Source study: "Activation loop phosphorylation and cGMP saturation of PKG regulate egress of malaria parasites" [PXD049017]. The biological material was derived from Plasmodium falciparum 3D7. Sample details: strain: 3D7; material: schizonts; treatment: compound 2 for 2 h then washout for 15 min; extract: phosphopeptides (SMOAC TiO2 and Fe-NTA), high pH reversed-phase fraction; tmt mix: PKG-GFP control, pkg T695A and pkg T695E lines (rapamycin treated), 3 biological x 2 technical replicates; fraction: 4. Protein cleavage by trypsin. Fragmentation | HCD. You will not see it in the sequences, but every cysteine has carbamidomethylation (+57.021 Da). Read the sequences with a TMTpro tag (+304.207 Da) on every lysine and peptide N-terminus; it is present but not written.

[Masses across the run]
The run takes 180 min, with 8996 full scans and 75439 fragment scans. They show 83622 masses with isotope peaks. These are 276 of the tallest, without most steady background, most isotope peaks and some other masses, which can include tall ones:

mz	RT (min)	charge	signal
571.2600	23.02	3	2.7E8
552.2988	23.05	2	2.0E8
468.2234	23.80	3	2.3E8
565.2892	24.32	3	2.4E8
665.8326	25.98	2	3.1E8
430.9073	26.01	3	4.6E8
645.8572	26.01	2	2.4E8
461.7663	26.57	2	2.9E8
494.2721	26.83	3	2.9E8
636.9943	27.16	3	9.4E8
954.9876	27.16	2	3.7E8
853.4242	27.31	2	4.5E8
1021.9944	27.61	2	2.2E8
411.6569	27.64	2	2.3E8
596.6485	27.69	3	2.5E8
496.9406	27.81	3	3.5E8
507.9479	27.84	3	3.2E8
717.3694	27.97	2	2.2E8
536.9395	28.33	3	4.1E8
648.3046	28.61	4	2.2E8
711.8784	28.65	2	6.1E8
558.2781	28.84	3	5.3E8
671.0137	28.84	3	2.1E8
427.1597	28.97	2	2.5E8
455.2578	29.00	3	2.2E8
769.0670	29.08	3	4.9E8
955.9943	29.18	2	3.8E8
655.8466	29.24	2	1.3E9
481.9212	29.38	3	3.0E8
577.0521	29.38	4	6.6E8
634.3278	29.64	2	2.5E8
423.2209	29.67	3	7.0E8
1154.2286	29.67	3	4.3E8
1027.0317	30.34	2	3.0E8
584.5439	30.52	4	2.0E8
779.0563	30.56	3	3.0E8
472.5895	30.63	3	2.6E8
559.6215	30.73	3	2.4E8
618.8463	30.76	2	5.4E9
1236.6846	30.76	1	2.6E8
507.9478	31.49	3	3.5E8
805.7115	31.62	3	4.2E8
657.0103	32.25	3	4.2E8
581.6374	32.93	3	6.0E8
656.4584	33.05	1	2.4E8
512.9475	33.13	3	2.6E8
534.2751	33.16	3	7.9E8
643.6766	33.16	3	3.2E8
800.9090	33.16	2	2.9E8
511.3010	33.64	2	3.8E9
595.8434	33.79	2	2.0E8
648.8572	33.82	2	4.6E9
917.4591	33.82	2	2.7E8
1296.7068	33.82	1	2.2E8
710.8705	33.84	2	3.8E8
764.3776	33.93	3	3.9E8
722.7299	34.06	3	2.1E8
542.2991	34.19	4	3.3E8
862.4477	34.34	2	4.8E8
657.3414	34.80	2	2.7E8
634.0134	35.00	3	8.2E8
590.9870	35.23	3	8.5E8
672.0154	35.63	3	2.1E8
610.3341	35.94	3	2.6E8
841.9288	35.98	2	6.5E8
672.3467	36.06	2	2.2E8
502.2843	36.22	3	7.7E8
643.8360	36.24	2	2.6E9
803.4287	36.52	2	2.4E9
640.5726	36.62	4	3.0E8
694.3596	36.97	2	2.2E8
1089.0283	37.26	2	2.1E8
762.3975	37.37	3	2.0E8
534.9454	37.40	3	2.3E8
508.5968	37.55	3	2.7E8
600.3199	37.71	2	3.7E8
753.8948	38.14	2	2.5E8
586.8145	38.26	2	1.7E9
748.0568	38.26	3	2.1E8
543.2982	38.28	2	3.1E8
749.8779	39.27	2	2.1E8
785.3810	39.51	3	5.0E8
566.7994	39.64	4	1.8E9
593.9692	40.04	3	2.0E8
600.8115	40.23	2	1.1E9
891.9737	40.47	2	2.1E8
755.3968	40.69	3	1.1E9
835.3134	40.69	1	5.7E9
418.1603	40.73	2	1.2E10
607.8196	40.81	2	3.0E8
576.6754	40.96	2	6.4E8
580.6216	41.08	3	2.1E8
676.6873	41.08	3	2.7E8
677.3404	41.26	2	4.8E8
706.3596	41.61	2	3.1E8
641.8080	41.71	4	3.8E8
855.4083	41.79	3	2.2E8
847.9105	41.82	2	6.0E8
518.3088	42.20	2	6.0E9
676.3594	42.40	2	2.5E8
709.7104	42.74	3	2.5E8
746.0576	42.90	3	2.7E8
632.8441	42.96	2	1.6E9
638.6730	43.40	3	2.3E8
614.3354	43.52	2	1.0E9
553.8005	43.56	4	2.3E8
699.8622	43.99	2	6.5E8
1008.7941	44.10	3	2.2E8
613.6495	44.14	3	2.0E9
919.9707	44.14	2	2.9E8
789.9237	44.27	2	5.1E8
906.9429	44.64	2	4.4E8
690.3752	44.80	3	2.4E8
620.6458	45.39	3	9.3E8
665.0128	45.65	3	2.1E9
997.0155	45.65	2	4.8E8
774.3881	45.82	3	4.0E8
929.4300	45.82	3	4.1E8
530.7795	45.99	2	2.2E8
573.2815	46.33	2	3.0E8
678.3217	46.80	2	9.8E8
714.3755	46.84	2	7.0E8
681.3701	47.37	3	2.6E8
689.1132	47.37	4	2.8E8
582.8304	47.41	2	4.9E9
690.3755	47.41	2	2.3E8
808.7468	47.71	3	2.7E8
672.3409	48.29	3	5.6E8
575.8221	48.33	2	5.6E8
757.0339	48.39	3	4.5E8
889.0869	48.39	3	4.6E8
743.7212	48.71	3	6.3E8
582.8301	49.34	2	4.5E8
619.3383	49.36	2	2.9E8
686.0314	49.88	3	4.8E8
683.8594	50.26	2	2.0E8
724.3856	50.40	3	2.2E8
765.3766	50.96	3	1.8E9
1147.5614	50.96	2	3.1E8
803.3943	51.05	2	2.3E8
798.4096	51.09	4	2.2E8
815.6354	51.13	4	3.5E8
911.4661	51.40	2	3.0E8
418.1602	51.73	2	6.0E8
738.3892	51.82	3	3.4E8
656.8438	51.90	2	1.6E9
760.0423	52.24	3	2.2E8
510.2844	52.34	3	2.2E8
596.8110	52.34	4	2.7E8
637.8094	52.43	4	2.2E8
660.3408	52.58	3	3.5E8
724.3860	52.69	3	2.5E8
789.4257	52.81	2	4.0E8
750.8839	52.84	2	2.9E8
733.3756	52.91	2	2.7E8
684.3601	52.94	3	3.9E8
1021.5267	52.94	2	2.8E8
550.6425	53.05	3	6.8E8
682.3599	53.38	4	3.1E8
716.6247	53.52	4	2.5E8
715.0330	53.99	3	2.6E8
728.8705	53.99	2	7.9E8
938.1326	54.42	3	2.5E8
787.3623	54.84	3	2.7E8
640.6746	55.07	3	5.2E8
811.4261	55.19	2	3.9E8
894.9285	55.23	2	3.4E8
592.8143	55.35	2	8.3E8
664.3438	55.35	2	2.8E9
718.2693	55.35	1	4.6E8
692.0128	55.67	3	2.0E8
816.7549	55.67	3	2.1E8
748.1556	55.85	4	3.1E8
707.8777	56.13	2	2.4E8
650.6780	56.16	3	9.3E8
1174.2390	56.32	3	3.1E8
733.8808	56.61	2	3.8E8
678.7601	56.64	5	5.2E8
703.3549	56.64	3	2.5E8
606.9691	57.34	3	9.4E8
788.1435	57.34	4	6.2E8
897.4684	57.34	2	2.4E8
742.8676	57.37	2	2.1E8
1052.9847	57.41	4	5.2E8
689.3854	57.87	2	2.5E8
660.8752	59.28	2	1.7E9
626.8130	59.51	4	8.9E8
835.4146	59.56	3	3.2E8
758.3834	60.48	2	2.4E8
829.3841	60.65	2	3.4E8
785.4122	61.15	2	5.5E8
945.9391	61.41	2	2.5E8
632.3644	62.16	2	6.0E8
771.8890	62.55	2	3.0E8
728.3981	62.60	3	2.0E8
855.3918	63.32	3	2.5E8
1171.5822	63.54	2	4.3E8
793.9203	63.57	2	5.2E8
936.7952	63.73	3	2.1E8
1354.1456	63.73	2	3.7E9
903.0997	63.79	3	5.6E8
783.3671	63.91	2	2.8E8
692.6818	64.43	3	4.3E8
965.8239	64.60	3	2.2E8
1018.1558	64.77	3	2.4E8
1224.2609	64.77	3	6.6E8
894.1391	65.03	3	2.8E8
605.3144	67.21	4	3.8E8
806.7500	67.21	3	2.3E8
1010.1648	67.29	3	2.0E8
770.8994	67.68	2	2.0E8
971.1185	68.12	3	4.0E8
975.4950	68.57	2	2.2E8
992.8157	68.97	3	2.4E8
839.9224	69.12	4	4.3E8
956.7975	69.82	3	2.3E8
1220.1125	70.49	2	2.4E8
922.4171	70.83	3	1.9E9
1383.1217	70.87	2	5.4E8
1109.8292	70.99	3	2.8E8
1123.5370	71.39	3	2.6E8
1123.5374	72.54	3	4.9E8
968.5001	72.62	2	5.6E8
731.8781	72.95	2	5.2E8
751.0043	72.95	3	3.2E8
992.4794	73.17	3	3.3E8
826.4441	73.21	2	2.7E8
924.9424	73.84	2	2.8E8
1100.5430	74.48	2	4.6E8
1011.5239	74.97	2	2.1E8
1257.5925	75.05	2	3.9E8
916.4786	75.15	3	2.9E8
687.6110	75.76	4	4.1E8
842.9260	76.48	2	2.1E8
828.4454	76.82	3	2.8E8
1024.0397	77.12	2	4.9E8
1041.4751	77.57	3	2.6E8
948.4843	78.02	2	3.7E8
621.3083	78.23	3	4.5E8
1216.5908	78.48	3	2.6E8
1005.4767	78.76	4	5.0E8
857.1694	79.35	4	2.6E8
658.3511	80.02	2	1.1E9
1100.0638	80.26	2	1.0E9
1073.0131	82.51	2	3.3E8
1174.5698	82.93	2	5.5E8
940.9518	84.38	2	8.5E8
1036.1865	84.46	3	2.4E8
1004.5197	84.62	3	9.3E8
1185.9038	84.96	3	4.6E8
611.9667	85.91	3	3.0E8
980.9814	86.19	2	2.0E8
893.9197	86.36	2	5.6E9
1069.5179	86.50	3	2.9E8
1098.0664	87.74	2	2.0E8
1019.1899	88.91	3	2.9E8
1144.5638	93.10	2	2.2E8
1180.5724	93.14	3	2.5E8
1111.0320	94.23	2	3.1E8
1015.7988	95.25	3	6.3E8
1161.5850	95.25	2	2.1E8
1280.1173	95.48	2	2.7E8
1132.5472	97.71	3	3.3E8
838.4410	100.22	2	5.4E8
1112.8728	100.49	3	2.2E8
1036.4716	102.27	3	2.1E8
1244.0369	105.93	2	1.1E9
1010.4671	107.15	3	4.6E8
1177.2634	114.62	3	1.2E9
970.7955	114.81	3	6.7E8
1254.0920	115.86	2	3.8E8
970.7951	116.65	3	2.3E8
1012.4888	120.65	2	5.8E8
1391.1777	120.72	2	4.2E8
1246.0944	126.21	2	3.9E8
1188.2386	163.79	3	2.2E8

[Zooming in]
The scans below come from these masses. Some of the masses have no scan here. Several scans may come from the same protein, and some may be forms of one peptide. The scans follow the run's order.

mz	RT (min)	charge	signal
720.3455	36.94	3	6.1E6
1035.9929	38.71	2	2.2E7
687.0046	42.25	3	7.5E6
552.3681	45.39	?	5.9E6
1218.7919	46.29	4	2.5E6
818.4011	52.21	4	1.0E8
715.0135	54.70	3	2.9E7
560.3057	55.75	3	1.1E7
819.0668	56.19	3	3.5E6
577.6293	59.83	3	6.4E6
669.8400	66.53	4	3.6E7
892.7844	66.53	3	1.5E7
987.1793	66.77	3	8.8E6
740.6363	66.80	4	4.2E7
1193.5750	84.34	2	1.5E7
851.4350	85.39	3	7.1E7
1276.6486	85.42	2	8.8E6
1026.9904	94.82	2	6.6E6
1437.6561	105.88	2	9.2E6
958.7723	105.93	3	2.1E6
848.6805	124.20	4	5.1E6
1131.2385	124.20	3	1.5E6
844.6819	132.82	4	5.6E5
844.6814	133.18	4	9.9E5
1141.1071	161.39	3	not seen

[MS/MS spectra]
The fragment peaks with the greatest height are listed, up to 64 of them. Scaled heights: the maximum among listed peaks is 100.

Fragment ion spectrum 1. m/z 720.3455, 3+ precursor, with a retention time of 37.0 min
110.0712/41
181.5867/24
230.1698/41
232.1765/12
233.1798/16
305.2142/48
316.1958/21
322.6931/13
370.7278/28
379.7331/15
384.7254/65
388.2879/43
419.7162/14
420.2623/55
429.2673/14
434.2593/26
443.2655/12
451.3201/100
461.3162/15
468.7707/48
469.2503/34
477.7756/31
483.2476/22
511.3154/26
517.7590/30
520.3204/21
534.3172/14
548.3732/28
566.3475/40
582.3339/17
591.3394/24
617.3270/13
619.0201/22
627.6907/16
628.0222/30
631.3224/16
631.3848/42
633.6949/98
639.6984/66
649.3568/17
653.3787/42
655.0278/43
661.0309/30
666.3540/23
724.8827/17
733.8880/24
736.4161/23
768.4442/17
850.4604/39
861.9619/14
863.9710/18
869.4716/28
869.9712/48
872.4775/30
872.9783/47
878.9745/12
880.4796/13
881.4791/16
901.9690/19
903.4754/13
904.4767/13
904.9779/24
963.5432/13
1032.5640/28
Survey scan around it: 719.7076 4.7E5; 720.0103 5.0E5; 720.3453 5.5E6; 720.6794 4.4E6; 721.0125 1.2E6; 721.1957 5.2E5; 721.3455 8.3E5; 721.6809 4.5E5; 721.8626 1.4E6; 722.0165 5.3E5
Potential peptides:
  RTS(+79.97)HVS(+79.97)INM(+15.99)SDK	likely
  RTS(+79.97)HVSINM(+15.99)S(+79.97)DK	long shot
  RT(+79.97)SHVS(+79.97)INM(+15.99)SDK	long shot
Protein: Uncharacterized protein (PF3D7_1435600, Q8ILA8)
Fragment matches for the first candidate: 451.3201 [y1] | 384.7254 [b4-98^2] | 305.2142 [intact tag] | 653.3787 [y3] | 631.3848 [b3-98] | 110.0712 [imm. H] | 566.3475 [y2] | 850.4604 [y5-64] | 517.7590 [b6-98^2] | 434.2593 [b5-98^2] | 736.4161 [y4-64] | 483.2476 [b5^2] | 316.1958 [b3-98^2] | 768.4442 [b4-98] | 631.3224 [b8-98^2] | 461.3162 [b1] | 963.5432 [y6-64]

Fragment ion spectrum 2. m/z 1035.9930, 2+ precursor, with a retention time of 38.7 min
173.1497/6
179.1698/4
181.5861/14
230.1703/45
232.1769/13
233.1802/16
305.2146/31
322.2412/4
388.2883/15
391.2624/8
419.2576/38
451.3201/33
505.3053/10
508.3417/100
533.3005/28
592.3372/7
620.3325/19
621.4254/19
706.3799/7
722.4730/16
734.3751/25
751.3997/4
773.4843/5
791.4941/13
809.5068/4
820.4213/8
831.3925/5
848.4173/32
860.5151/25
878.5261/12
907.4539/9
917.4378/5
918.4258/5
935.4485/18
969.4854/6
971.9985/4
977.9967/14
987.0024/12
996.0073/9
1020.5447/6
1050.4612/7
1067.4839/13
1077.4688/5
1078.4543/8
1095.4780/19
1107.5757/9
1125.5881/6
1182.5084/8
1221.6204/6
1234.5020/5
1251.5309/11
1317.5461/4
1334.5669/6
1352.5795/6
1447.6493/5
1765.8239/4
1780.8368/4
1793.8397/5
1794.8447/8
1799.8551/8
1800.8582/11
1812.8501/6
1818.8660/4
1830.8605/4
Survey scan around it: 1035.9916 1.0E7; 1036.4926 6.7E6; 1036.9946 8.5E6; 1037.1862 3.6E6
Potential peptides:
  NNSNNSCSS(+79.97)TIGK	very likely
  NNSNNSCS(+79.97)STIGK	long shot
Protein: Uncharacterized protein (PF3D7_1435600, Q8ILA8)
Fragment matches for the first candidate: 508.3417 [y2] | 419.2576 [b1] | 451.3201 [y1] | 848.4173 [b5] | 305.2146 [intact tag] | 533.3005 [b2] | 734.3751 [b4] | 620.3325 [b3] | 621.4254 [y3] | 1095.4780 [b7] | 935.4485 [b6] | 722.4730 [y4] | 1067.4839 [a7] | 791.4941 [y5-98] | 878.5261 [y6-98] | 987.0024 [parent-98^2] | 1251.5309 [b9-98] | 505.3053 [a2] | 907.4539 [a6] | 1182.5084 [b8] | 391.2624 [a1] | 820.4213 [a5] | 1078.4543 [b7-17] | 592.3372 [a3] | 706.3799 [a4] | 1352.5795 [b10-98] | 1125.5881 [y8-98] | 831.3925 [b5-17] | 918.4258 [b6-17] | 917.4378 [b6-18] | 1077.4688 [b7-18]

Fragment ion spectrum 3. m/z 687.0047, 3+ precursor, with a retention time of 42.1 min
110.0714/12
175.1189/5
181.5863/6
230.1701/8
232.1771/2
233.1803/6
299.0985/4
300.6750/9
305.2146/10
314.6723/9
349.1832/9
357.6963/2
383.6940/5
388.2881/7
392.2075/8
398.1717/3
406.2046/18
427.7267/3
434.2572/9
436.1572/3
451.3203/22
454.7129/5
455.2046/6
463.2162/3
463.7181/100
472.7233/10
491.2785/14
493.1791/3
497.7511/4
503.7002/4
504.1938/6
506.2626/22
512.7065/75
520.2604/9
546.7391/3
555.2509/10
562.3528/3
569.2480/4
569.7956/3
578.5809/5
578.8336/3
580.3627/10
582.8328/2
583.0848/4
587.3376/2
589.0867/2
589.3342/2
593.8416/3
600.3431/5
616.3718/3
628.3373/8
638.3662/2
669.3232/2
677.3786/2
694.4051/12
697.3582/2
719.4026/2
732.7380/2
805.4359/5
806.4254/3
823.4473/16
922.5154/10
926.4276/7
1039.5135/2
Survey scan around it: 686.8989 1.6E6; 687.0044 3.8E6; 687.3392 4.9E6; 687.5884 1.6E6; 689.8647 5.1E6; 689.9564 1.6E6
Potential peptides:
  EGHS(+79.97)NDIVENEK	near certain
Protein: Uncharacterized protein (PF3D7_1435600, Q8ILA8)
Fragment matches: 463.7181 [b6-98^2] | 512.7065 [b6^2] | 451.3203 [y1] | 406.2046 [b5-98^2] | 823.4473 [y4] | 491.2785 [b2] | 694.4051 [y3] | 110.0714 [imm. H] | 580.3627 [y2] | 922.5154 [y5] | 305.2146 [intact tag] | 349.1832 [b4-98^2] | 434.2572 [b1] | 314.6723 [b3^2] | 520.2604 [b7-98^2] | 628.3373 [b3] | 926.4276 [b6-98] | 504.1938 [b6-17^2] | 600.3431 [a3] | 805.4359 [y4-18] | 503.7002 [b6-18^2] | 569.2480 [b7^2] | 398.1717 [b4^2] | 806.4254 [y4-17] | 562.3528 [y2-18] | 569.7956 [b8-98^2] | 697.3582 [b4-98] | 1039.5135 [b7-98] | 677.3786 [y3-17]

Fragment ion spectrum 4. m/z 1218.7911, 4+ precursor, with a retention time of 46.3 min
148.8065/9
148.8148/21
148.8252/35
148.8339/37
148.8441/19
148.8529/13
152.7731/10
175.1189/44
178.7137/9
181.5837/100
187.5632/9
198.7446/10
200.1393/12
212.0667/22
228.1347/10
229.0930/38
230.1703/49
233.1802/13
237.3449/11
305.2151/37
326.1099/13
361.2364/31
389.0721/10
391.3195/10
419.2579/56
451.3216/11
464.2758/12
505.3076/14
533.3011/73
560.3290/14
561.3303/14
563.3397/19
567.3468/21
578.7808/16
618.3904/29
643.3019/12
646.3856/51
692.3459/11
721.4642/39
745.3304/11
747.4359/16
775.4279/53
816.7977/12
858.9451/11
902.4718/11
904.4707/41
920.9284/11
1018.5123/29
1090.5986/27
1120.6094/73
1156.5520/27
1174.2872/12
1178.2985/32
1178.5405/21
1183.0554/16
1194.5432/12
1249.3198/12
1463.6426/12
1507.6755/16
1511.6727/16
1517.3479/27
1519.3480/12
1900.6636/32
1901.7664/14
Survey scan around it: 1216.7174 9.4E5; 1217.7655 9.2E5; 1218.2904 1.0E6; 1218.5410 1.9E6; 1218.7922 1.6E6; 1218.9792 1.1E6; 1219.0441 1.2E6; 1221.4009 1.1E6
Potential peptides:
  NNIEENTNS(+79.97)QM(+15.99)CNENRNNINNINNNNNICCDNKR at M+2	long shot
  NNIEENT(+79.97)NSQM(+15.99)CNENRNNINNINNNNNICCDNKR at M+2	long shot
  NNIEENT(+79.97)NSQM(+15.99)CNENRNNINNINNNN(+0.98)NICCDNKR at M+1	long shot
Protein: Uncharacterized protein (PF3D7_1435600, Q8ILA8), if the peptide is right
Fragment matches for the first candidate: 533.3011 [b2] | 419.2579 [b1] | 775.4279 [b4] | 646.3856 [b3] | 175.1189 [y1] | 904.4707 [b5] | 721.4642 [y3] | 305.2151 [intact tag] | 361.2364 [y3^2] | 618.3904 [a3] | 1018.5123 [b6] | 1156.5520 [y6] | 747.4359 [a4] | 578.7808 [y6^2] | 505.3076 [a2] | 692.3459 [y8^2]

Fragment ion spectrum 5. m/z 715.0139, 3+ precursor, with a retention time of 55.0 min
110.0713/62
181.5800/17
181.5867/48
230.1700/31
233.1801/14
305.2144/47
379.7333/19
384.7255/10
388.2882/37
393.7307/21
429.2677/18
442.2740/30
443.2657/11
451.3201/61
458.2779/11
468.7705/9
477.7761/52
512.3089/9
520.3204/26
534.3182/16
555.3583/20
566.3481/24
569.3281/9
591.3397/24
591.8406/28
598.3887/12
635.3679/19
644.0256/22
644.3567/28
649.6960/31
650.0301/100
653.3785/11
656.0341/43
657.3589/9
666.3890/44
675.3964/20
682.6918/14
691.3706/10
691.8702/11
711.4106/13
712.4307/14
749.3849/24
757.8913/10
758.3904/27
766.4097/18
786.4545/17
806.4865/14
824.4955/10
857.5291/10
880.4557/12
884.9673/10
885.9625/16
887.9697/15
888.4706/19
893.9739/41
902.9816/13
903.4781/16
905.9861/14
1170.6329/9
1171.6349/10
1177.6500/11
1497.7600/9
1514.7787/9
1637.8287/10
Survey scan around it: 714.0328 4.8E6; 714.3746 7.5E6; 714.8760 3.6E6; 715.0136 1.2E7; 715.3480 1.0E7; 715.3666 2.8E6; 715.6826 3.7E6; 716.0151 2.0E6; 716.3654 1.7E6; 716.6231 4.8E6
Potential peptides:
  RTSHVS(+79.97)INMS(+79.97)DK	near certain
Protein: Uncharacterized protein (PF3D7_1435600, Q8ILA8)
Fragment matches: 110.0713 [imm. H] | 451.3201 [y1] | 477.7761 [b6-98^2] | 305.2144 [intact tag] | 591.8406 [b8-98^2+i] | 566.3481 [y2] | 591.3397 [b8-98^2] | 393.7307 [b4^2] | 635.3679 [y3-98] | 766.4097 [y4-98] | 786.4545 [b4] | 534.3182 [b7-98^2] | 880.4557 [y5-98] | 443.2657 [b5^2] | 384.7255 [b4-18^2]

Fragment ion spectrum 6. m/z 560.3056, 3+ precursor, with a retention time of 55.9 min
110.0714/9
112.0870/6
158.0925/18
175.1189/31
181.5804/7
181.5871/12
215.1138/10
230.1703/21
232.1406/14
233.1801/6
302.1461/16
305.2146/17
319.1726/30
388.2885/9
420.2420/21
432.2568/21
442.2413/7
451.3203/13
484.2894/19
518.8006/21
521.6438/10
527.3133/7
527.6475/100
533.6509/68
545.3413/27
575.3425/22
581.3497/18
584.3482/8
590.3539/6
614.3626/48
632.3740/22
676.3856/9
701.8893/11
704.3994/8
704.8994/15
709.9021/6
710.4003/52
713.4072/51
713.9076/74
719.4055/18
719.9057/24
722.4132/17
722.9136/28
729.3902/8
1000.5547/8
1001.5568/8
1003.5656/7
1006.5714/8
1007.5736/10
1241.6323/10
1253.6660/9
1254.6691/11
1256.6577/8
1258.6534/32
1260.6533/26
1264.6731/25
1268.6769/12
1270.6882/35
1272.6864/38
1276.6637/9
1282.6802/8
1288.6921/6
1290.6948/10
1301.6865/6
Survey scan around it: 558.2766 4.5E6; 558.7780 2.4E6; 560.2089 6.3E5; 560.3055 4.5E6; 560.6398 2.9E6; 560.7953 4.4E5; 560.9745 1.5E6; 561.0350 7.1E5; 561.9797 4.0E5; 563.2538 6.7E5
Potential peptides:
  DKDS(+79.97)IISGR	near certain
Protein: Uncharacterized protein (PF3D7_1435600, Q8ILA8)
Fragment matches: 527.6475 [parent-98^3] | 614.3626 [y6-98] | 175.1189 [y1] | 319.1726 [y3] | 545.3413 [y5] | 575.3425 [b5-98^2] | 432.2568 [y4] | 420.2420 [b1] | 518.8006 [b4-98^2] | 484.2894 [b3^2] | 581.3497 [y8-98^2] | 158.0925 [y1-17] | 305.2146 [intact tag] | 302.1461 [y3-17] | 232.1406 [y2] | 215.1138 [y2-17] | 729.3902 [y7-98] | 112.0870 [imm. R-17]

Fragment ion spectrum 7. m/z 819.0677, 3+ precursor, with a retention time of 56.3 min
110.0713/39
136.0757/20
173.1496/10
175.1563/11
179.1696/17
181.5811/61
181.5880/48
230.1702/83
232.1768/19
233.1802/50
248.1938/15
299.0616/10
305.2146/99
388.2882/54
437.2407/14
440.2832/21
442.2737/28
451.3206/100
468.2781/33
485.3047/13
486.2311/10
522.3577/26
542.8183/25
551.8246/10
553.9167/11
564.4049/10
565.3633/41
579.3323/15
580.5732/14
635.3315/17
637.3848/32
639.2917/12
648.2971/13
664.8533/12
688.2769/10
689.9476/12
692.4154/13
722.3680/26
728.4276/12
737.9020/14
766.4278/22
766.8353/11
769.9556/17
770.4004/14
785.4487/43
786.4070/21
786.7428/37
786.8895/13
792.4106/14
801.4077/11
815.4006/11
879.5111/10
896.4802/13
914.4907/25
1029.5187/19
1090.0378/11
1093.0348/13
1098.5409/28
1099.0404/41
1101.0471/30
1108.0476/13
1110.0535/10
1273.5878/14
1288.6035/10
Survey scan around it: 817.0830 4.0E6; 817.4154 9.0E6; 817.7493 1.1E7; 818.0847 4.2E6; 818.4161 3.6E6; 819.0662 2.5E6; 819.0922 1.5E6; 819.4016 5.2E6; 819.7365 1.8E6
Potential peptides: unassigned

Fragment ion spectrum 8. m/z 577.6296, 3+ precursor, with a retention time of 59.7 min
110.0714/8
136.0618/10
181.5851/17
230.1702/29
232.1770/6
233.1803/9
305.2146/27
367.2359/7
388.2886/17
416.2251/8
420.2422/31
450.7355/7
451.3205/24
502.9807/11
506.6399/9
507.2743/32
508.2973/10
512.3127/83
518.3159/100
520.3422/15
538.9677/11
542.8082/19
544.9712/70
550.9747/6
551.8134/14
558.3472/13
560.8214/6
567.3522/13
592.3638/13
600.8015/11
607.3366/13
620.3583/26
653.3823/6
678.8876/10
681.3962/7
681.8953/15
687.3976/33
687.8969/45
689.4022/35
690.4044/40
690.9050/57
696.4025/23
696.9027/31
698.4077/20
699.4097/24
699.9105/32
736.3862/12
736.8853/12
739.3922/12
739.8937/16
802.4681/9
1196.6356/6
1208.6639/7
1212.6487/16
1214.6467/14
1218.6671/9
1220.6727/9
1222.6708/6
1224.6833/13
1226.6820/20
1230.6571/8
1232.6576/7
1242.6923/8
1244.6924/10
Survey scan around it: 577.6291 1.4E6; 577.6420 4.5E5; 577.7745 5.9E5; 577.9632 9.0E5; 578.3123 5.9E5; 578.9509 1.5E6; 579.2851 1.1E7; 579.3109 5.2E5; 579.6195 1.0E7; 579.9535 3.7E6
Potential peptides:
  DSIIS(+79.97)GRS(+79.97)K	near certain
Protein: Uncharacterized protein (PF3D7_1435600, Q8ILA8)
Fragment matches: 544.9712 [parent-98^3] | 507.2743 [b2] | 420.2422 [b1] | 305.2146 [intact tag] | 620.3583 [b3] | 451.3205 [y1] | 520.3422 [y2-98] | 592.3638 [a3] | 607.3366 [y8-98^2] | 508.2973 [b7-98^2] | 802.4681 [b5-98] | 416.2251 [y4^2] | 450.7355 [y5-98^2] | 367.2359 [y4-98^2]

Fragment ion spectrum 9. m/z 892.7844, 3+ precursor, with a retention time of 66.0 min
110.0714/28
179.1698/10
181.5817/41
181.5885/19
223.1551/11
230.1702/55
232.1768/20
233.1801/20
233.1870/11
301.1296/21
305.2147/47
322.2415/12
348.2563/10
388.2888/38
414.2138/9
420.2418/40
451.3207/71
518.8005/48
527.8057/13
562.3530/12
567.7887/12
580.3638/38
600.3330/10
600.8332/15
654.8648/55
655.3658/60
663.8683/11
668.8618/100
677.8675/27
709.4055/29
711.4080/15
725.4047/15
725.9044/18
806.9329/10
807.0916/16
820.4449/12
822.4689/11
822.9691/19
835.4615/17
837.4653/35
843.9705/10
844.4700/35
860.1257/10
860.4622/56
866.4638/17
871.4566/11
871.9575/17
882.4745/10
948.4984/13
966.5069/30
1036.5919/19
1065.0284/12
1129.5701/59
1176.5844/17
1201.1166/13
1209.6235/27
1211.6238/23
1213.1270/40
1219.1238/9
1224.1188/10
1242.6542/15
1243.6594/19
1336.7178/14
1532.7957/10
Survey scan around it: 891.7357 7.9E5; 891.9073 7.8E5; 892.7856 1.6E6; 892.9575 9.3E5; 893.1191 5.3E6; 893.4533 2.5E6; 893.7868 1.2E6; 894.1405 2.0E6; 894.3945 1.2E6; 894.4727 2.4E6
Potential peptides:
  DKS(+79.97)DYHIYEQEEK	near certain
Protein: Uncharacterized protein (PF3D7_1435600, Q8ILA8)
Fragment matches: 668.8618 [b6-98^2] | 451.3207 [y1] | 1129.5701 [y6] | 518.8005 [b4-98^2] | 305.2147 [intact tag] | 420.2418 [b1] | 580.3638 [y2] | 837.4653 [y4] | 966.5069 [y5] | 709.4055 [y3] | 110.0714 [imm. H] | 301.1296 [internal YH] | 1243.6594 [y7+i] | 1036.5919 [b4-98] | 725.9044 [b7-98^2+i] | 871.9575 [b9-98^2+i] | 725.4047 [b7-98^2] | 1242.6542 [y7] | 1336.7178 [b6-98] | 948.4984 [y5-18] | 562.3530 [y2-18] | 567.7887 [b4^2] | 820.4449 [y4-17] | 871.4566 [b9-98^2] | 600.3330 [b5-98^2] | 860.1257 [parent-98^3] | 806.9329 [b8-98^2] | 414.2138 [internal YHI]

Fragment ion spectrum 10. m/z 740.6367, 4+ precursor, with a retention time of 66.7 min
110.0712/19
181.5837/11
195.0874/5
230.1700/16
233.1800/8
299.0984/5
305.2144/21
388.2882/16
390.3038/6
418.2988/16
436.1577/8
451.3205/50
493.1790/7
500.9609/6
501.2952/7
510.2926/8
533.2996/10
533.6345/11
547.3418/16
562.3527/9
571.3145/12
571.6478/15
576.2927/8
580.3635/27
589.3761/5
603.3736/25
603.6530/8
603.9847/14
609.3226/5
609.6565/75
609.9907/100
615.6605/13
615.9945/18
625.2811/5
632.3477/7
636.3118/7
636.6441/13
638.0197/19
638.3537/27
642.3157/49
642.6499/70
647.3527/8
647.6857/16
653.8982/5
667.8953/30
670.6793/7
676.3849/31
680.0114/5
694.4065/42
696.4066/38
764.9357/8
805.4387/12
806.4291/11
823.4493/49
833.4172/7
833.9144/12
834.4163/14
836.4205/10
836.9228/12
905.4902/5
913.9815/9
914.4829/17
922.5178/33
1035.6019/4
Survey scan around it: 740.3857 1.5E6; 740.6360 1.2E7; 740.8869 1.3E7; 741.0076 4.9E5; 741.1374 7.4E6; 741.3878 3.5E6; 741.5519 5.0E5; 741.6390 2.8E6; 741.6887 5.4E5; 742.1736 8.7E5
Compared with scan 3, this peptide measures about 900.53 Da heavier. Shared peaks include scan 3's y1, y2, y3, y4 and y5. Shifted by that mass, divided by the ion's charge: that scan's b3^2 to 764.9357 (b8^2 here).
Potential peptides:
  IEEPKEGHS(+79.97)NDIVENEK	near certain
Protein: Uncharacterized protein (PF3D7_1435600, Q8ILA8)
Fragment matches: 642.6499 [b11^3+i] | 451.3205 [y1] | 642.3157 [b11^3] | 823.4493 [y4] | 694.4065 [y3] | 696.4066 [b7^2] | 922.5178 [y5] | 676.3849 [b3] | 667.8953 [b6^2] | 580.3635 [y2] | 603.3736 [b5^2] | 305.2144 [intact tag] | 110.0712 [imm. H] | 914.4829 [b11-98^2+i] | 547.3418 [b2] | 418.2988 [b1] | 805.4387 [y4-18] | 806.4291 [y4-17] | 913.9815 [b11-98^2] | 562.3527 [y2-18] | 510.2926 [b8^3] | 764.9357 [b8^2] | 636.3118 [y16^4] | 390.3038 [a1] | 680.0114 [b12^3] | 905.4902 [y5-17] | 195.0874 [internal GH] | 1035.6019 [y6]

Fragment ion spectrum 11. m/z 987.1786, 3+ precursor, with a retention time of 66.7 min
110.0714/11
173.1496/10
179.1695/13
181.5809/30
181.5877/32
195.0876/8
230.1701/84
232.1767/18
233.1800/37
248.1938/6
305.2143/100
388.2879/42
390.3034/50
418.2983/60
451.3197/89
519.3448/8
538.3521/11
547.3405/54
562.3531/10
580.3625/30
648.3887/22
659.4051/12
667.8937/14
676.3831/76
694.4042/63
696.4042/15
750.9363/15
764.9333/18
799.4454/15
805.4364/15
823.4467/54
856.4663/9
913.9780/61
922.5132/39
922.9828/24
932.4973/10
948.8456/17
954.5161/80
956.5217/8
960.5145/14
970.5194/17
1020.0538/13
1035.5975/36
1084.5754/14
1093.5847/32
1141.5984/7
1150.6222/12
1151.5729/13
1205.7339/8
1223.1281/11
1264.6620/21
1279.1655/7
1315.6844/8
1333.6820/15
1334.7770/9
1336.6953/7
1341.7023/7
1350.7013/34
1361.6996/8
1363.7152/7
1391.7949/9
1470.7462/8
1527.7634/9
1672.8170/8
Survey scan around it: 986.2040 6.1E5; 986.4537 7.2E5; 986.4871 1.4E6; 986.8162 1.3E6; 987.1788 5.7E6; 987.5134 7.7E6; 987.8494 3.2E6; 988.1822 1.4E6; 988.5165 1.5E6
The same neutral mass as scan 10, at another charge and at about the same time. Shared peaks include that scan's b7^2, b8^2, y1, y2, y3, y4, y5 and y6.
Potential peptides:
  IEEPKEGHS(+79.97)NDIVENEK	near certain
Protein: Uncharacterized protein (PF3D7_1435600, Q8ILA8)
Fragment matches: 305.2143 [intact tag] | 451.3197 [y1] | 954.5161 [parent-98^3] | 676.3831 [b3] | 694.4042 [y3] | 913.9780 [b11-98^2] | 418.2983 [b1] | 547.3405 [b2] | 823.4467 [y4] | 390.3034 [a1] | 922.5132 [y5] | 1035.5975 [y6] | 1093.5847 [y14-98^2] | 580.3625 [y2] | 648.3887 [a3] | 1264.6620 [y8] | 764.9333 [b8^2] | 970.5194 [b12-98^2] | 696.4042 [b7^2] | 805.4364 [y4-18] | 1333.6820 [y9-98] | 799.4454 [b9-98^2] | 1084.5754 [b14-98^2] | 667.8937 [b6^2] | 1020.0538 [b13-98^2] | 1150.6222 [y7] | 659.4051 [internal EPK] | 110.0714 [imm. H] | 562.3531 [y2-18] | 1334.7770 [b6] | 1391.7949 [b7] | 856.4663 [b10-98^2] | 1527.7634 [y11-98] | 519.3448 [a2] | 1205.7339 [b5] | 195.0876 [internal GH] | 1470.7462 [y10-98] | 1141.5984 [b15-98^2]

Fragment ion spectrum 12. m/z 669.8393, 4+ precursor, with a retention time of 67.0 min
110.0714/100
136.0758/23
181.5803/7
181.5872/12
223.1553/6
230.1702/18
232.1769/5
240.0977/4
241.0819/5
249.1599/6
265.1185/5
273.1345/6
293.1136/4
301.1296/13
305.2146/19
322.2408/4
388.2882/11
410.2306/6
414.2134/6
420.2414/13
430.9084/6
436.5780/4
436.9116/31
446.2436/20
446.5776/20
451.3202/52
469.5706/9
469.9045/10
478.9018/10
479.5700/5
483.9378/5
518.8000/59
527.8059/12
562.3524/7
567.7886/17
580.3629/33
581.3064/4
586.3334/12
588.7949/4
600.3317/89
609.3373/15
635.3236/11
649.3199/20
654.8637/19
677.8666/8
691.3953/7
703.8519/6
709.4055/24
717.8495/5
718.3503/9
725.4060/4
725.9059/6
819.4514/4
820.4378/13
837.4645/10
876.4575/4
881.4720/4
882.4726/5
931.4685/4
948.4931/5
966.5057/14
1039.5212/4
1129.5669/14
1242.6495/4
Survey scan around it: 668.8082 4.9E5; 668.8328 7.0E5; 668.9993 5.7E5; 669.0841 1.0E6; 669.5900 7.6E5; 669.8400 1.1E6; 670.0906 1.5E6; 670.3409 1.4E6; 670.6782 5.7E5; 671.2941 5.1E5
Same neutral mass as scan 9, at another charge. Recurring here: that scan's b4^2, y1, y2, y3, y4, y5, y6 and y7.
Potential peptides:
  DKS(+79.97)DYHIYEQEEK	near certain
Protein: Uncharacterized protein (PF3D7_1435600, Q8ILA8)
Fragment matches: 110.0714 [imm. H] | 600.3317 [b5-98^2] | 518.8000 [b4-98^2] | 451.3202 [y1] | 580.3629 [y2] | 709.4055 [y3] | 136.0758 [imm. Y] | 649.3199 [b5^2] | 305.2146 [intact tag] | 567.7886 [b4^2] | 966.5057 [y5] | 1129.5669 [y6] | 301.1296 [internal YH] | 420.2414 [b1] | 820.4378 [y4-17] | 837.4645 [y4] | 478.9018 [b6^3] | 562.3524 [y2-18] | 691.3953 [y3-18] | 725.9059 [b7-98^2+i] | 414.2134 [internal YHI] | 273.1345 [internal YH-28] | 410.2306 [y4-18^2] | 717.8495 [b6^2] | 948.4931 [y5-18] | 265.1185 [internal YE-28] | 819.4514 [y4-18] | 725.4060 [b7-98^2] | 1242.6495 [y7] | 293.1136 [internal YE]

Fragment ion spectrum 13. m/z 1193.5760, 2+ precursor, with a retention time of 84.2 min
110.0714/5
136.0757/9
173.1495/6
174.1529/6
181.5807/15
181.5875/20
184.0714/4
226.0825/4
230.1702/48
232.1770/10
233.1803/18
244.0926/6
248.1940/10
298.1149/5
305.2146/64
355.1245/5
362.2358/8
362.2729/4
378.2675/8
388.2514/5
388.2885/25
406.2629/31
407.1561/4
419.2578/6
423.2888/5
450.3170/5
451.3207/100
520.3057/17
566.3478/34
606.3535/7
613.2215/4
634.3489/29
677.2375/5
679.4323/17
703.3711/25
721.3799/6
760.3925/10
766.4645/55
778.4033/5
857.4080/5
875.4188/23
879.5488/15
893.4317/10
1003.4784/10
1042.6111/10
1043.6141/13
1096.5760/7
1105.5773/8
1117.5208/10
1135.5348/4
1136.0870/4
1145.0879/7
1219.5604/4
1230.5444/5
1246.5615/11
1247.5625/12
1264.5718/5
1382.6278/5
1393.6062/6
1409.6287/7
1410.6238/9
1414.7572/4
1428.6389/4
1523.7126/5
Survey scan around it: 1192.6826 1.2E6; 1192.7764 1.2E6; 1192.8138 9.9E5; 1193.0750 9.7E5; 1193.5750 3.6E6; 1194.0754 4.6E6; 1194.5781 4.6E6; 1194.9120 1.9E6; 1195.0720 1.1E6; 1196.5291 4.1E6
Potential peptides:
  TNNSGDQNEY(+79.97)ISLDK	toss-up
  TNNS(+79.97)GDQNEYISLDK	toss-up
Protein: Uncharacterized protein (PF3D7_1435600, Q8ILA8)
Fragment matches for the first candidate: 451.3207 [y1] | 305.2146 [intact tag] | 766.4645 [y4] | 566.3478 [y2] | 406.2629 [b1] | 634.3489 [b3] | 703.3711 [b4-18] | 875.4188 [b6-18] | 679.4323 [y3] | 520.3057 [b2] | 879.5488 [y5] | 1247.5625 [b9-18+i] | 1246.5615 [b9-18] | 1003.4784 [b7-18] | 760.3925 [b5-18] | 893.4317 [b6] | 1117.5208 [b8-18] | 136.0757 [imm. Y] | 378.2675 [a1] | 606.3535 [a3] | 244.0926 [internal DQ] | 721.3799 [b4] | 778.4033 [b5] | 1264.5718 [b9] | 1135.5348 [b8]

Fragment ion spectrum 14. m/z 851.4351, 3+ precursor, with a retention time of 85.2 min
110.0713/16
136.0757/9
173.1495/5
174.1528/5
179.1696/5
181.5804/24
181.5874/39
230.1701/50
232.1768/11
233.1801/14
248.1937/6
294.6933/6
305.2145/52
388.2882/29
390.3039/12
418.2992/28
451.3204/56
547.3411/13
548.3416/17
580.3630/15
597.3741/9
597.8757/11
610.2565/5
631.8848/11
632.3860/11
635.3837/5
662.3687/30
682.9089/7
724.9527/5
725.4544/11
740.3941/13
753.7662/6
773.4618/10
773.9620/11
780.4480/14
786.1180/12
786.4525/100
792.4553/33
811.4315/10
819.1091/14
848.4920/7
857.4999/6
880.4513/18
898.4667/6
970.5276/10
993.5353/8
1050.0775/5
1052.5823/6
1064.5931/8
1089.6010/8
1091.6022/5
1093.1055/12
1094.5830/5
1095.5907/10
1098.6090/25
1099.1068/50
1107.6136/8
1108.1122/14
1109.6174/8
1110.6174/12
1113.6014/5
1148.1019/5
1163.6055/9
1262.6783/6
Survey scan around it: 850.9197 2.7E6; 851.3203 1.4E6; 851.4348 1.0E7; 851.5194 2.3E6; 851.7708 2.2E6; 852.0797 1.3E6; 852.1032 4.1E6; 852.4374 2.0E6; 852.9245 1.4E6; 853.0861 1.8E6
Potential peptides:
  IEDKVS(+79.97)TIS(+79.97)ACEK	very likely
  IEDKVS(+79.97)T(+79.97)ISACEK	long shot
Protein: Uncharacterized protein (PF3D7_1435600, Q8ILA8)
Fragment matches for the first candidate: 451.3204 [y1] | 305.2145 [intact tag] | 662.3687 [b3] | 418.2992 [b1] | 880.4513 [y5-98] | 580.3630 [y2] | 740.3941 [y3] | 547.3411 [b2] | 390.3039 [a1] | 632.3860 [b6-98^2+i] | 597.8757 [b5^2+i] | 631.8848 [b6-98^2] | 811.4315 [y4] | 597.3741 [b5^2] | 993.5353 [y6-98] | 1094.5830 [y7-98]

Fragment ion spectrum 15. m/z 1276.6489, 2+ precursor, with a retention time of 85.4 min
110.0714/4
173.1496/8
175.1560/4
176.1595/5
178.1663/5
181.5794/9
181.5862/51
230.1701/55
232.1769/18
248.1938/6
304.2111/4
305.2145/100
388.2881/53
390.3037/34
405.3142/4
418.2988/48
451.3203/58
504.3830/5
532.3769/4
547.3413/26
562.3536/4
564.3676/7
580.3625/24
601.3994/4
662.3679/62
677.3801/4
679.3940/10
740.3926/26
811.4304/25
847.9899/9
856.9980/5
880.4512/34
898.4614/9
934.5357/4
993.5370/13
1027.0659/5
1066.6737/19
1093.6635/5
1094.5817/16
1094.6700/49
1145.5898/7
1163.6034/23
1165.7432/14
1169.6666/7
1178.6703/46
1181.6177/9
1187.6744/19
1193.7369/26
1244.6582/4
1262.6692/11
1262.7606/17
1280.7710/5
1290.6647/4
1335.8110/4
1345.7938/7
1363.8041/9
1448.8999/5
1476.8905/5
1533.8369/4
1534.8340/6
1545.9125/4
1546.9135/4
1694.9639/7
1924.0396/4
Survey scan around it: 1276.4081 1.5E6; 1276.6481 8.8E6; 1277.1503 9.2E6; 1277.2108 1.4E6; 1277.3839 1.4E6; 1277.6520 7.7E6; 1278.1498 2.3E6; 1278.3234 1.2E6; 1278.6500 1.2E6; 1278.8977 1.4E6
The same neutral mass as scan 14, at another charge and at about the same time. Shared peaks include scan 14's b1, b2, b3, y1, y2, y3 and y4.
Potential peptides:
  IEDKVS(+79.97)TIS(+79.97)ACEK	very likely
  IEDKVST(+79.97)IS(+79.97)ACEK	long shot
Protein: Uncharacterized protein (PF3D7_1435600, Q8ILA8)
Fragment matches for the first candidate: 305.2145 [intact tag] | 662.3679 [b3] | 451.3203 [y1] | 1094.6700 [b4] | 418.2988 [b1] | 880.4512 [y5-98] | 390.3037 [a1] | 547.3413 [b2] | 1193.7369 [b5] | 740.3926 [y3] | 811.4304 [y4] | 580.3625 [y2] | 1066.6737 [a4] | 1262.7606 [b6-98] | 1094.5817 [y7-98] | 1165.7432 [a5] | 993.5370 [y6-98] | 1363.8041 [b7-98] | 1476.8905 [b8-98] | 504.3830 [internal KV-28] | 532.3769 [internal KV] | 562.3536 [y2-18] | 677.3801 [internal EDK]

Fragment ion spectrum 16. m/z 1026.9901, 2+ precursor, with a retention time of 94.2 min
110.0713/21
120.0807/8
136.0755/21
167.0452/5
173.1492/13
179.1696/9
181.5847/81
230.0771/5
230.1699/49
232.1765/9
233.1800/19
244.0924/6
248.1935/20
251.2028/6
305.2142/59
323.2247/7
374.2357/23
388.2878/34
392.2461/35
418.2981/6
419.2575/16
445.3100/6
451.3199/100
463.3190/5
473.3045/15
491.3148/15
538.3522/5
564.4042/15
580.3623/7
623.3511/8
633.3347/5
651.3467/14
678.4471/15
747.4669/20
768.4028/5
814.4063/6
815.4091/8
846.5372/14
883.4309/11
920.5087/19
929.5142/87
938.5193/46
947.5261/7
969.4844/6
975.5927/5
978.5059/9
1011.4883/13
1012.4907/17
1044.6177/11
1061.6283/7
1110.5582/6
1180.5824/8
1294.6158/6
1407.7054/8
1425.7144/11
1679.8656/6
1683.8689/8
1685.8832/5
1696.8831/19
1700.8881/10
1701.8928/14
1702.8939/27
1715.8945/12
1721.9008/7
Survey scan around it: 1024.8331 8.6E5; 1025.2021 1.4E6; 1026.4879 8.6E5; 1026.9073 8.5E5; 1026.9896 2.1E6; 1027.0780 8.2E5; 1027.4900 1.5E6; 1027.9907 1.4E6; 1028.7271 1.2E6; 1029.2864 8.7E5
Potential peptides:
  SVCYS(+79.97)QVS(+79.97)NLK	near certain
Protein: Uncharacterized protein (PF3D7_1435600, Q8ILA8)
Fragment matches: 451.3199 [y1] | 305.2142 [intact tag] | 392.2461 [b1] | 136.0755 [imm. Y] | 747.4669 [y4-98] | 491.3148 [b2] | 564.4042 [y2] | 473.3045 [b2-18] | 678.4471 [y3] | 846.5372 [y5-98] | 651.3467 [b3] | 1011.4883 [b6-98] | 883.4309 [b5-98] | 623.3511 [a3] | 1110.5582 [b7-98] | 814.4063 [b4] | 633.3347 [b3-18] | 463.3190 [a2]

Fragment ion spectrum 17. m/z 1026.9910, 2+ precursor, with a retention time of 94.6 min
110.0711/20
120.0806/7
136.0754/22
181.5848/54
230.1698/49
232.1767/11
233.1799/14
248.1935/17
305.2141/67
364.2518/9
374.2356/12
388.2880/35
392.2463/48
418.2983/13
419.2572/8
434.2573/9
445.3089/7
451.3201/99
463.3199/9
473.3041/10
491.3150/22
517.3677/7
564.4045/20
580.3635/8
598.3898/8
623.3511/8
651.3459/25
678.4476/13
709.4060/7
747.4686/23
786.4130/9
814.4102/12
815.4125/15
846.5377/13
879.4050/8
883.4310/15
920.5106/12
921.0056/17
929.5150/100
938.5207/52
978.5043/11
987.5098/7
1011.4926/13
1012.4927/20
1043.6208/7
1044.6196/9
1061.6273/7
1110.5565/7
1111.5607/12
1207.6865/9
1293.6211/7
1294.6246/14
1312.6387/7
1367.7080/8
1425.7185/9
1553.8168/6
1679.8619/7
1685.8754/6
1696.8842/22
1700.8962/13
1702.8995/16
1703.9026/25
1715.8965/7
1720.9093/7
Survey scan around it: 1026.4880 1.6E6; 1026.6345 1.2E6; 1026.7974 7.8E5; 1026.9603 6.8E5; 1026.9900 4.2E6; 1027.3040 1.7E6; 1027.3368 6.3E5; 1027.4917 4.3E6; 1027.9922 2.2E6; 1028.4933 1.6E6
The same precursor as scan 16 and at about the same time. Recurring here: scan 16's b1, b2, b3, b4, y1, y2 and y3.
Potential peptides:
  SVCYS(+79.97)QVS(+79.97)NLK	near certain
Protein: Uncharacterized protein (PF3D7_1435600, Q8ILA8)
Fragment matches: 451.3201 [y1] | 305.2141 [intact tag] | 392.2463 [b1] | 651.3459 [b3] | 747.4686 [y4-98] | 491.3150 [b2] | 136.0754 [imm. Y] | 564.4045 [y2] | 883.4310 [b5-98] | 846.5377 [y5-98] | 678.4476 [y3] | 1011.4926 [b6-98] | 814.4102 [b4] | 473.3041 [b2-18] | 364.2518 [a1] | 786.4130 [a4] | 463.3199 [a2] | 623.3511 [a3] | 1110.5565 [b7-98]

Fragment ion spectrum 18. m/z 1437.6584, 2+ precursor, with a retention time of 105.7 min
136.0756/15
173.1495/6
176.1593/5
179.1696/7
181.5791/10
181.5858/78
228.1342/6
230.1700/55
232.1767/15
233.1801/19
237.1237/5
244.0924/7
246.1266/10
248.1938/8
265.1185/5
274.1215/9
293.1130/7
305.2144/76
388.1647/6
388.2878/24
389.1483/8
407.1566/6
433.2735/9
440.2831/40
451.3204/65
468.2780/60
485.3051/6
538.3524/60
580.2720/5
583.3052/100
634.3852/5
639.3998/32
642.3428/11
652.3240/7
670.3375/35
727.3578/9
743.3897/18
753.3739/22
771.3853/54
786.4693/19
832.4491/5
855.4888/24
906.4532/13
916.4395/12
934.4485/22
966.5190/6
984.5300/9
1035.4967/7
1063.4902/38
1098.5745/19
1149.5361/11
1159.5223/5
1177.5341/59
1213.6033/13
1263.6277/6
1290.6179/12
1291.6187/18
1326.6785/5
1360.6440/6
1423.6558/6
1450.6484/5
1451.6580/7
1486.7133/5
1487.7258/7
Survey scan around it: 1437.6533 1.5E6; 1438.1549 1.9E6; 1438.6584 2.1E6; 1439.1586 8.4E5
Potential peptides:
  YDSTYENICIDNES(+79.97)FTSK	near certain
Protein: Uncharacterized protein (PF3D7_1435600, Q8ILA8)
Fragment matches: 583.3052 [b2] | 305.2144 [intact tag] | 451.3204 [y1] | 468.2780 [b1] | 538.3524 [y2] | 1177.5341 [b7] | 771.3853 [b4] | 440.2831 [a1] | 1063.4902 [b6] | 670.3375 [b3] | 639.3998 [y3] | 855.4888 [y5-98] | 934.4485 [b5] | 753.3739 [b4-18] | 1098.5745 [y7-98] | 786.4693 [y4] | 743.3897 [a4] | 1291.6187 [b8+i] | 136.0756 [imm. Y] | 906.4532 [a5] | 1213.6033 [y8-98] | 916.4395 [b5-18] | 1290.6179 [b8] | 642.3428 [a3] | 1149.5361 [a7] | 246.1266 [internal IC-28] | 984.5300 [y6-98] | 274.1215 [internal IC] | 389.1483 [internal CID] | 1035.4967 [a6] | 1451.6580 [b9+i] | 293.1130 [internal YE] | 244.0924 [internal EN] | 652.3240 [b3-18] | 1487.7258 [y10-98+i] | 388.1647 [internal NIC] | 228.1342 [internal NI] | 407.1566 [internal YEN] | 1450.6484 [b9] | 1486.7133 [y10-98] | 1326.6785 [y9-98] | 265.1185 [internal TY] | 237.1237 [internal TY-28] | 1159.5223 [b7-18]

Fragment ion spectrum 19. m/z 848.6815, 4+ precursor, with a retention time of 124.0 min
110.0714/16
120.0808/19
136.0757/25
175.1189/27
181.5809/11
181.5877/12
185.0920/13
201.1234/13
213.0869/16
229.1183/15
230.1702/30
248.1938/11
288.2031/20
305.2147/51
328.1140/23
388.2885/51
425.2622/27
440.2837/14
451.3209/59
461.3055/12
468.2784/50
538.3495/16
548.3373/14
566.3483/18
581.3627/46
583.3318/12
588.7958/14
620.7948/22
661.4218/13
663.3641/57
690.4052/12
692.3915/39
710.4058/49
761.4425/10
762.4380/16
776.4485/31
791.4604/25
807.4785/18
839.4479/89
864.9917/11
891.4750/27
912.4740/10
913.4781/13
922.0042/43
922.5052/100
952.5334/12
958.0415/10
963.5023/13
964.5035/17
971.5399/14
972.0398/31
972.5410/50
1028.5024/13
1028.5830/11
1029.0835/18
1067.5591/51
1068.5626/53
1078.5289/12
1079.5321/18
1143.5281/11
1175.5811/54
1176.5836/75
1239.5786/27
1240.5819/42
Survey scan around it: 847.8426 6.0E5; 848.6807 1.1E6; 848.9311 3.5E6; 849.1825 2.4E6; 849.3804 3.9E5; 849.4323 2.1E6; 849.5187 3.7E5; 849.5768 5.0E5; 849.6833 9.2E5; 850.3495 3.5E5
Potential peptides:
  YLEELDIKDDVLPDDS(+79.97)ASM(+15.99)IHIR	toss-up
  YLEELDIKDDVLPDDSAS(+79.97)M(+15.99)IHIR	toss-up
Protein: Uncharacterized protein (PF3D7_1435600, Q8ILA8)
Fragment matches for the first candidate: 839.4479 [b4] | 663.3641 [internal KDD] | 1068.5626 [b6+i] | 305.2147 [intact tag] | 1067.5591 [b6] | 468.2784 [b1] | 972.5410 [b11^2+2i] | 710.4058 [b3] | 581.3627 [b2] | 922.0042 [b10^2] | 692.3915 [b3-18] | 972.0398 [b11^2+i] | 776.4485 [internal DIKD] | 175.1189 [y1] | 1239.5786 [y11-98] | 425.2622 [y3] | 136.0757 [imm. Y] | 328.1140 [internal PDD] | 288.2031 [y2] | 538.3495 [y4] | 762.4380 [internal KDDV] | 110.0714 [imm. H] | 971.5399 [b11^2] | 440.2837 [a1] | 661.4218 [internal DIK] | 952.5334 [b5] | 912.4740 [y8-98]

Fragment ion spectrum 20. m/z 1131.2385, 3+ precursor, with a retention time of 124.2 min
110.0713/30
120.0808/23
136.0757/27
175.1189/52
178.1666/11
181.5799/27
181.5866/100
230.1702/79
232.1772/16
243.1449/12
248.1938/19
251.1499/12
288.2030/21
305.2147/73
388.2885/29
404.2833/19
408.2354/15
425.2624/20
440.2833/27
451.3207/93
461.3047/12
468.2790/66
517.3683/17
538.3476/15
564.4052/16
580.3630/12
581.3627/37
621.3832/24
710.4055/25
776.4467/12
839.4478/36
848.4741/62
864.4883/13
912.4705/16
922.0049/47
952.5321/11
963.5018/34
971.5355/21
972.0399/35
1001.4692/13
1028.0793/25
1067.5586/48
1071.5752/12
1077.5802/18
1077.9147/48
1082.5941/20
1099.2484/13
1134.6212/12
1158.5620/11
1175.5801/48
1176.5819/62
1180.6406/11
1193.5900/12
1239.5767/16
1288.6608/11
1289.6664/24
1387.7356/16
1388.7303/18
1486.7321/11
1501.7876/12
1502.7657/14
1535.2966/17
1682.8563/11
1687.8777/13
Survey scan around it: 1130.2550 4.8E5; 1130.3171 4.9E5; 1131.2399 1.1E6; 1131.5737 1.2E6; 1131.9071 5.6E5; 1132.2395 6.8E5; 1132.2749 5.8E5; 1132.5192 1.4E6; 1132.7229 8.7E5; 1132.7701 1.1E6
Potential peptides:
  YLEELDIKDDVLPDDS(+79.97)ASM(+15.99)IHIR	likely
  YLEELDIKDDVLPDDSAS(+79.97)M(+15.99)IHIR	long shot
Protein: Uncharacterized protein (PF3D7_1435600, Q8ILA8)
Fragment matches for the first candidate: 305.2147 [intact tag] | 468.2790 [b1] | 175.1189 [y1] | 1067.5586 [b6] | 922.0049 [b10^2] | 581.3627 [b2] | 839.4478 [b4] | 972.0399 [b11^2+i] | 110.0713 [imm. H] | 440.2833 [a1] | 136.0757 [imm. Y] | 1028.0793 [b12^2] | 710.4055 [b3] | 621.3832 [y5-64] | 971.5355 [b11^2] | 288.2030 [y2] | 425.2624 [y3] | 912.4705 [y8-98] | 1239.5767 [y11-98] | 408.2354 [y3-17] | 538.3476 [y4] | 864.4883 [b9^2] | 776.4467 [internal DIKD] | 1180.6406 [b7] | 952.5321 [b5]

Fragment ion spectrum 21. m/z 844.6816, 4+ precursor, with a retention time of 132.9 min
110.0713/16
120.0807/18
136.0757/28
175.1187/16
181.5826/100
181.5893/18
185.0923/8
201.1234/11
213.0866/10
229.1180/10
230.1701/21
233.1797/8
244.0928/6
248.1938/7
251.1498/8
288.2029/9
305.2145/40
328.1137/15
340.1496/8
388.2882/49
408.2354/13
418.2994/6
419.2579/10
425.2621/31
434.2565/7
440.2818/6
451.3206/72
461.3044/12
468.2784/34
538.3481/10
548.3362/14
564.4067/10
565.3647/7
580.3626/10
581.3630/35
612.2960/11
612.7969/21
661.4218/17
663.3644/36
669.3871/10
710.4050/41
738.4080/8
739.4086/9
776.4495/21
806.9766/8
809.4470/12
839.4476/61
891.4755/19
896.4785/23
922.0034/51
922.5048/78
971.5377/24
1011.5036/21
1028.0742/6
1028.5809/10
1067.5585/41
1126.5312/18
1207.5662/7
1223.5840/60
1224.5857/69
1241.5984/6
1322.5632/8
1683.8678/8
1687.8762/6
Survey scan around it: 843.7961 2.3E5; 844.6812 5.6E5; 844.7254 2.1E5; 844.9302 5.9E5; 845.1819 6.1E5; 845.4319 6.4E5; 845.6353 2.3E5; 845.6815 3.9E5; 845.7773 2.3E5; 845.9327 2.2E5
Potential peptides:
  YLEELDIKDDVLPDDSAS(+79.97)MIHIR	very likely
Protein: Uncharacterized protein (PF3D7_1435600, Q8ILA8)
Fragment matches: 922.5048 [b10^2+i] | 1224.5857 [y11-98+i] | 839.4476 [b4] | 1223.5840 [y11-98] | 922.0034 [b10^2] | 1067.5585 [b6] | 710.4050 [b3] | 305.2145 [intact tag] | 663.3644 [internal KDD] | 581.3630 [b2] | 468.2784 [b1] | 425.2621 [y3] | 136.0757 [imm. Y] | 971.5377 [b11^2] | 896.4785 [y8-98] | 776.4495 [internal DIKD] | 1011.5036 [y9-98] | 1126.5312 [y10-98] | 661.4218 [internal DIK] | 110.0713 [imm. H] | 175.1187 [y1] | 328.1137 [internal PDD] | 548.3362 [internal KD] | 408.2354 [y3-17] | 809.4470 [y7-98] | 201.1234 [internal LD-28] | 612.2960 [y11-98^2] | 669.3871 [y5] | 538.3481 [y4] | 1028.5809 [b12^2+i] | 213.0866 [internal PD] | 229.1180 [internal LD] | 288.2029 [y2] | 738.4080 [y6-98] | 251.1498 [internal IH] | 806.9766 [b8^2] | 185.0923 [internal PD-28] | 440.2818 [a1] | 1028.0742 [b12^2]

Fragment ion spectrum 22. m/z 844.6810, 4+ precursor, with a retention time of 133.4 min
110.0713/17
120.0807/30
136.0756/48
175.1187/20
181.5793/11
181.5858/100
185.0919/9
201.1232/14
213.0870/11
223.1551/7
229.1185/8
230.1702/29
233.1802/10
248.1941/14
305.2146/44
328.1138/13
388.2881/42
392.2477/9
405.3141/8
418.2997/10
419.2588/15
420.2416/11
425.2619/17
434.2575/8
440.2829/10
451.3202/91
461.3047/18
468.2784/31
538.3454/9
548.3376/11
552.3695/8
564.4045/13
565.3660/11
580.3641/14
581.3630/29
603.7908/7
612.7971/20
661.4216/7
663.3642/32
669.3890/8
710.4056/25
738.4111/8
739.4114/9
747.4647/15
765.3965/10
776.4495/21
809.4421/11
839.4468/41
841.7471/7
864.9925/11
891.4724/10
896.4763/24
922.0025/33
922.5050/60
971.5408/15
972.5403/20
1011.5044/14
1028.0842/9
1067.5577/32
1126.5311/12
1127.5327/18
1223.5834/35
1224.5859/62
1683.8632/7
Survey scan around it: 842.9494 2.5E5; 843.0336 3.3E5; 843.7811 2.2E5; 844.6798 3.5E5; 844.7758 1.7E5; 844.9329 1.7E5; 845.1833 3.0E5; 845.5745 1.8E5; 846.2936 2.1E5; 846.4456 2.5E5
The same precursor as scan 21. Recurring here: that scan's b6, b10^2, b11^2, b12^2, y1, y3, y4 and y5.
Potential peptides:
  YLEELDIKDDVLPDDSAS(+79.97)MIHIR	very likely
Protein: Uncharacterized protein (PF3D7_1435600, Q8ILA8)
Fragment matches: 922.5050 [b10^2+i] | 136.0756 [imm. Y] | 305.2146 [intact tag] | 839.4468 [b4] | 1223.5834 [y11-98] | 922.0025 [b10^2] | 663.3642 [internal KDD] | 1067.5577 [b6] | 468.2784 [b1] | 581.3630 [b2] | 710.4056 [b3] | 896.4763 [y8-98] | 776.4495 [internal DIKD] | 175.1187 [y1] | 425.2619 [y3] | 110.0713 [imm. H] | 971.5408 [b11^2] | 1011.5044 [y9-98] | 328.1138 [internal PDD] | 1126.5311 [y10-98] | 809.4421 [y7-98] | 440.2829 [a1] | 538.3454 [y4] | 1028.0842 [b12^2] | 738.4111 [y6-98] | 669.3890 [y5] | 661.4216 [internal DIK]

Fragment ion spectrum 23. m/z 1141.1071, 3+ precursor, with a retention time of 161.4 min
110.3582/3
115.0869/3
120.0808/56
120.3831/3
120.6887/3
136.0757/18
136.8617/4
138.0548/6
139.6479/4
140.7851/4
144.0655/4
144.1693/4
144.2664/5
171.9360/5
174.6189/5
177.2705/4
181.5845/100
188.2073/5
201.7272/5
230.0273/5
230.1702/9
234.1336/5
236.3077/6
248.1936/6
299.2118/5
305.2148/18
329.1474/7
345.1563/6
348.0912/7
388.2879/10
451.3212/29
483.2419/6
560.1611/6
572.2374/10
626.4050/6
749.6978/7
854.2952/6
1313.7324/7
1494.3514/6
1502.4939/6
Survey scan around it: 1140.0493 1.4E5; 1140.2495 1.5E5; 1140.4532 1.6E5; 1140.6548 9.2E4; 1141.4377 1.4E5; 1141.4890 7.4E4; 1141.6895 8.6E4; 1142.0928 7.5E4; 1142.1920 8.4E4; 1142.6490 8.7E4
Potential peptides: not identified

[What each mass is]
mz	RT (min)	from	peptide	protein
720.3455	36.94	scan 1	RTS(+79.97)HVS(+79.97)INM(+15.99)SDK (site uncertain)	Uncharacterized protein (Q8ILA8)
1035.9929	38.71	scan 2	NNSNNSCSS(+79.97)TIGK (site uncertain)	Uncharacterized protein (Q8ILA8)
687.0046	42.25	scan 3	EGHS(+79.97)NDIVENEK	Uncharacterized protein (Q8ILA8)
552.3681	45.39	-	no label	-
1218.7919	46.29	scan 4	NNIEENTNS(+79.97)QM(+15.99)CNENRNNINNINNNNNICCDNKR at M+2 (only a guess)	Uncharacterized protein (Q8ILA8), if the peptide is right
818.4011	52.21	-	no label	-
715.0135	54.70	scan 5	RTSHVS(+79.97)INMS(+79.97)DK	Uncharacterized protein (Q8ILA8)
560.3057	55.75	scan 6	DKDS(+79.97)IISGR	Uncharacterized protein (Q8ILA8)
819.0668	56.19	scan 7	no label	-
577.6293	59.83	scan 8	DSIIS(+79.97)GRS(+79.97)K	Uncharacterized protein (Q8ILA8)
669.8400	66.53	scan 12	DKS(+79.97)DYHIYEQEEK	Uncharacterized protein (Q8ILA8)
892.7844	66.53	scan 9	DKS(+79.97)DYHIYEQEEK	Uncharacterized protein (Q8ILA8)
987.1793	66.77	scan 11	IEEPKEGHS(+79.97)NDIVENEK	Uncharacterized protein (Q8ILA8)
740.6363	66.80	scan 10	IEEPKEGHS(+79.97)NDIVENEK	Uncharacterized protein (Q8ILA8)
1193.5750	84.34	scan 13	TNNSGDQNEY(+79.97)ISLDK (site uncertain)	Uncharacterized protein (Q8ILA8)
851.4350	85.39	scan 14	IEDKVS(+79.97)TIS(+79.97)ACEK (site uncertain)	Uncharacterized protein (Q8ILA8)
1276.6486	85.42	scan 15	IEDKVS(+79.97)TIS(+79.97)ACEK (site uncertain)	Uncharacterized protein (Q8ILA8)
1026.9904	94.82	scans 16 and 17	SVCYS(+79.97)QVS(+79.97)NLK	Uncharacterized protein (Q8ILA8)
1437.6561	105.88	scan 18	YDSTYENICIDNES(+79.97)FTSK	Uncharacterized protein (Q8ILA8)
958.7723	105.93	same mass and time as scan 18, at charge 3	YDSTYENICIDNES(+79.97)FTSK	Uncharacterized protein (Q8ILA8)
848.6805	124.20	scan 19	YLEELDIKDDVLPDDS(+79.97)ASM(+15.99)IHIR (site uncertain)	Uncharacterized protein (Q8ILA8)
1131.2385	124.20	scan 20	YLEELDIKDDVLPDDS(+79.97)ASM(+15.99)IHIR (site uncertain)	Uncharacterized protein (Q8ILA8)
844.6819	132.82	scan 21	YLEELDIKDDVLPDDSAS(+79.97)MIHIR	Uncharacterized protein (Q8ILA8)
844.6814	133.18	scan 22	YLEELDIKDDVLPDDSAS(+79.97)MIHIR	Uncharacterized protein (Q8ILA8)
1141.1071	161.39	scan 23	no label	-

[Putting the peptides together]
- Scans 1, 2, 3, 5, 6, 8, 9, 10, 11, 12, 13, 14, 15, 16, 17, 18, 19, 20, 21 and 22: 12 peptides of Uncharacterized protein (PF3D7_1435600, Q8ILA8). These scans cover residues 14-30, 218-229, 461-473, 489-503, 558-575, 647-693, 794-804 and 837-849 of its 1788 residues. Scan 4 may belong here too.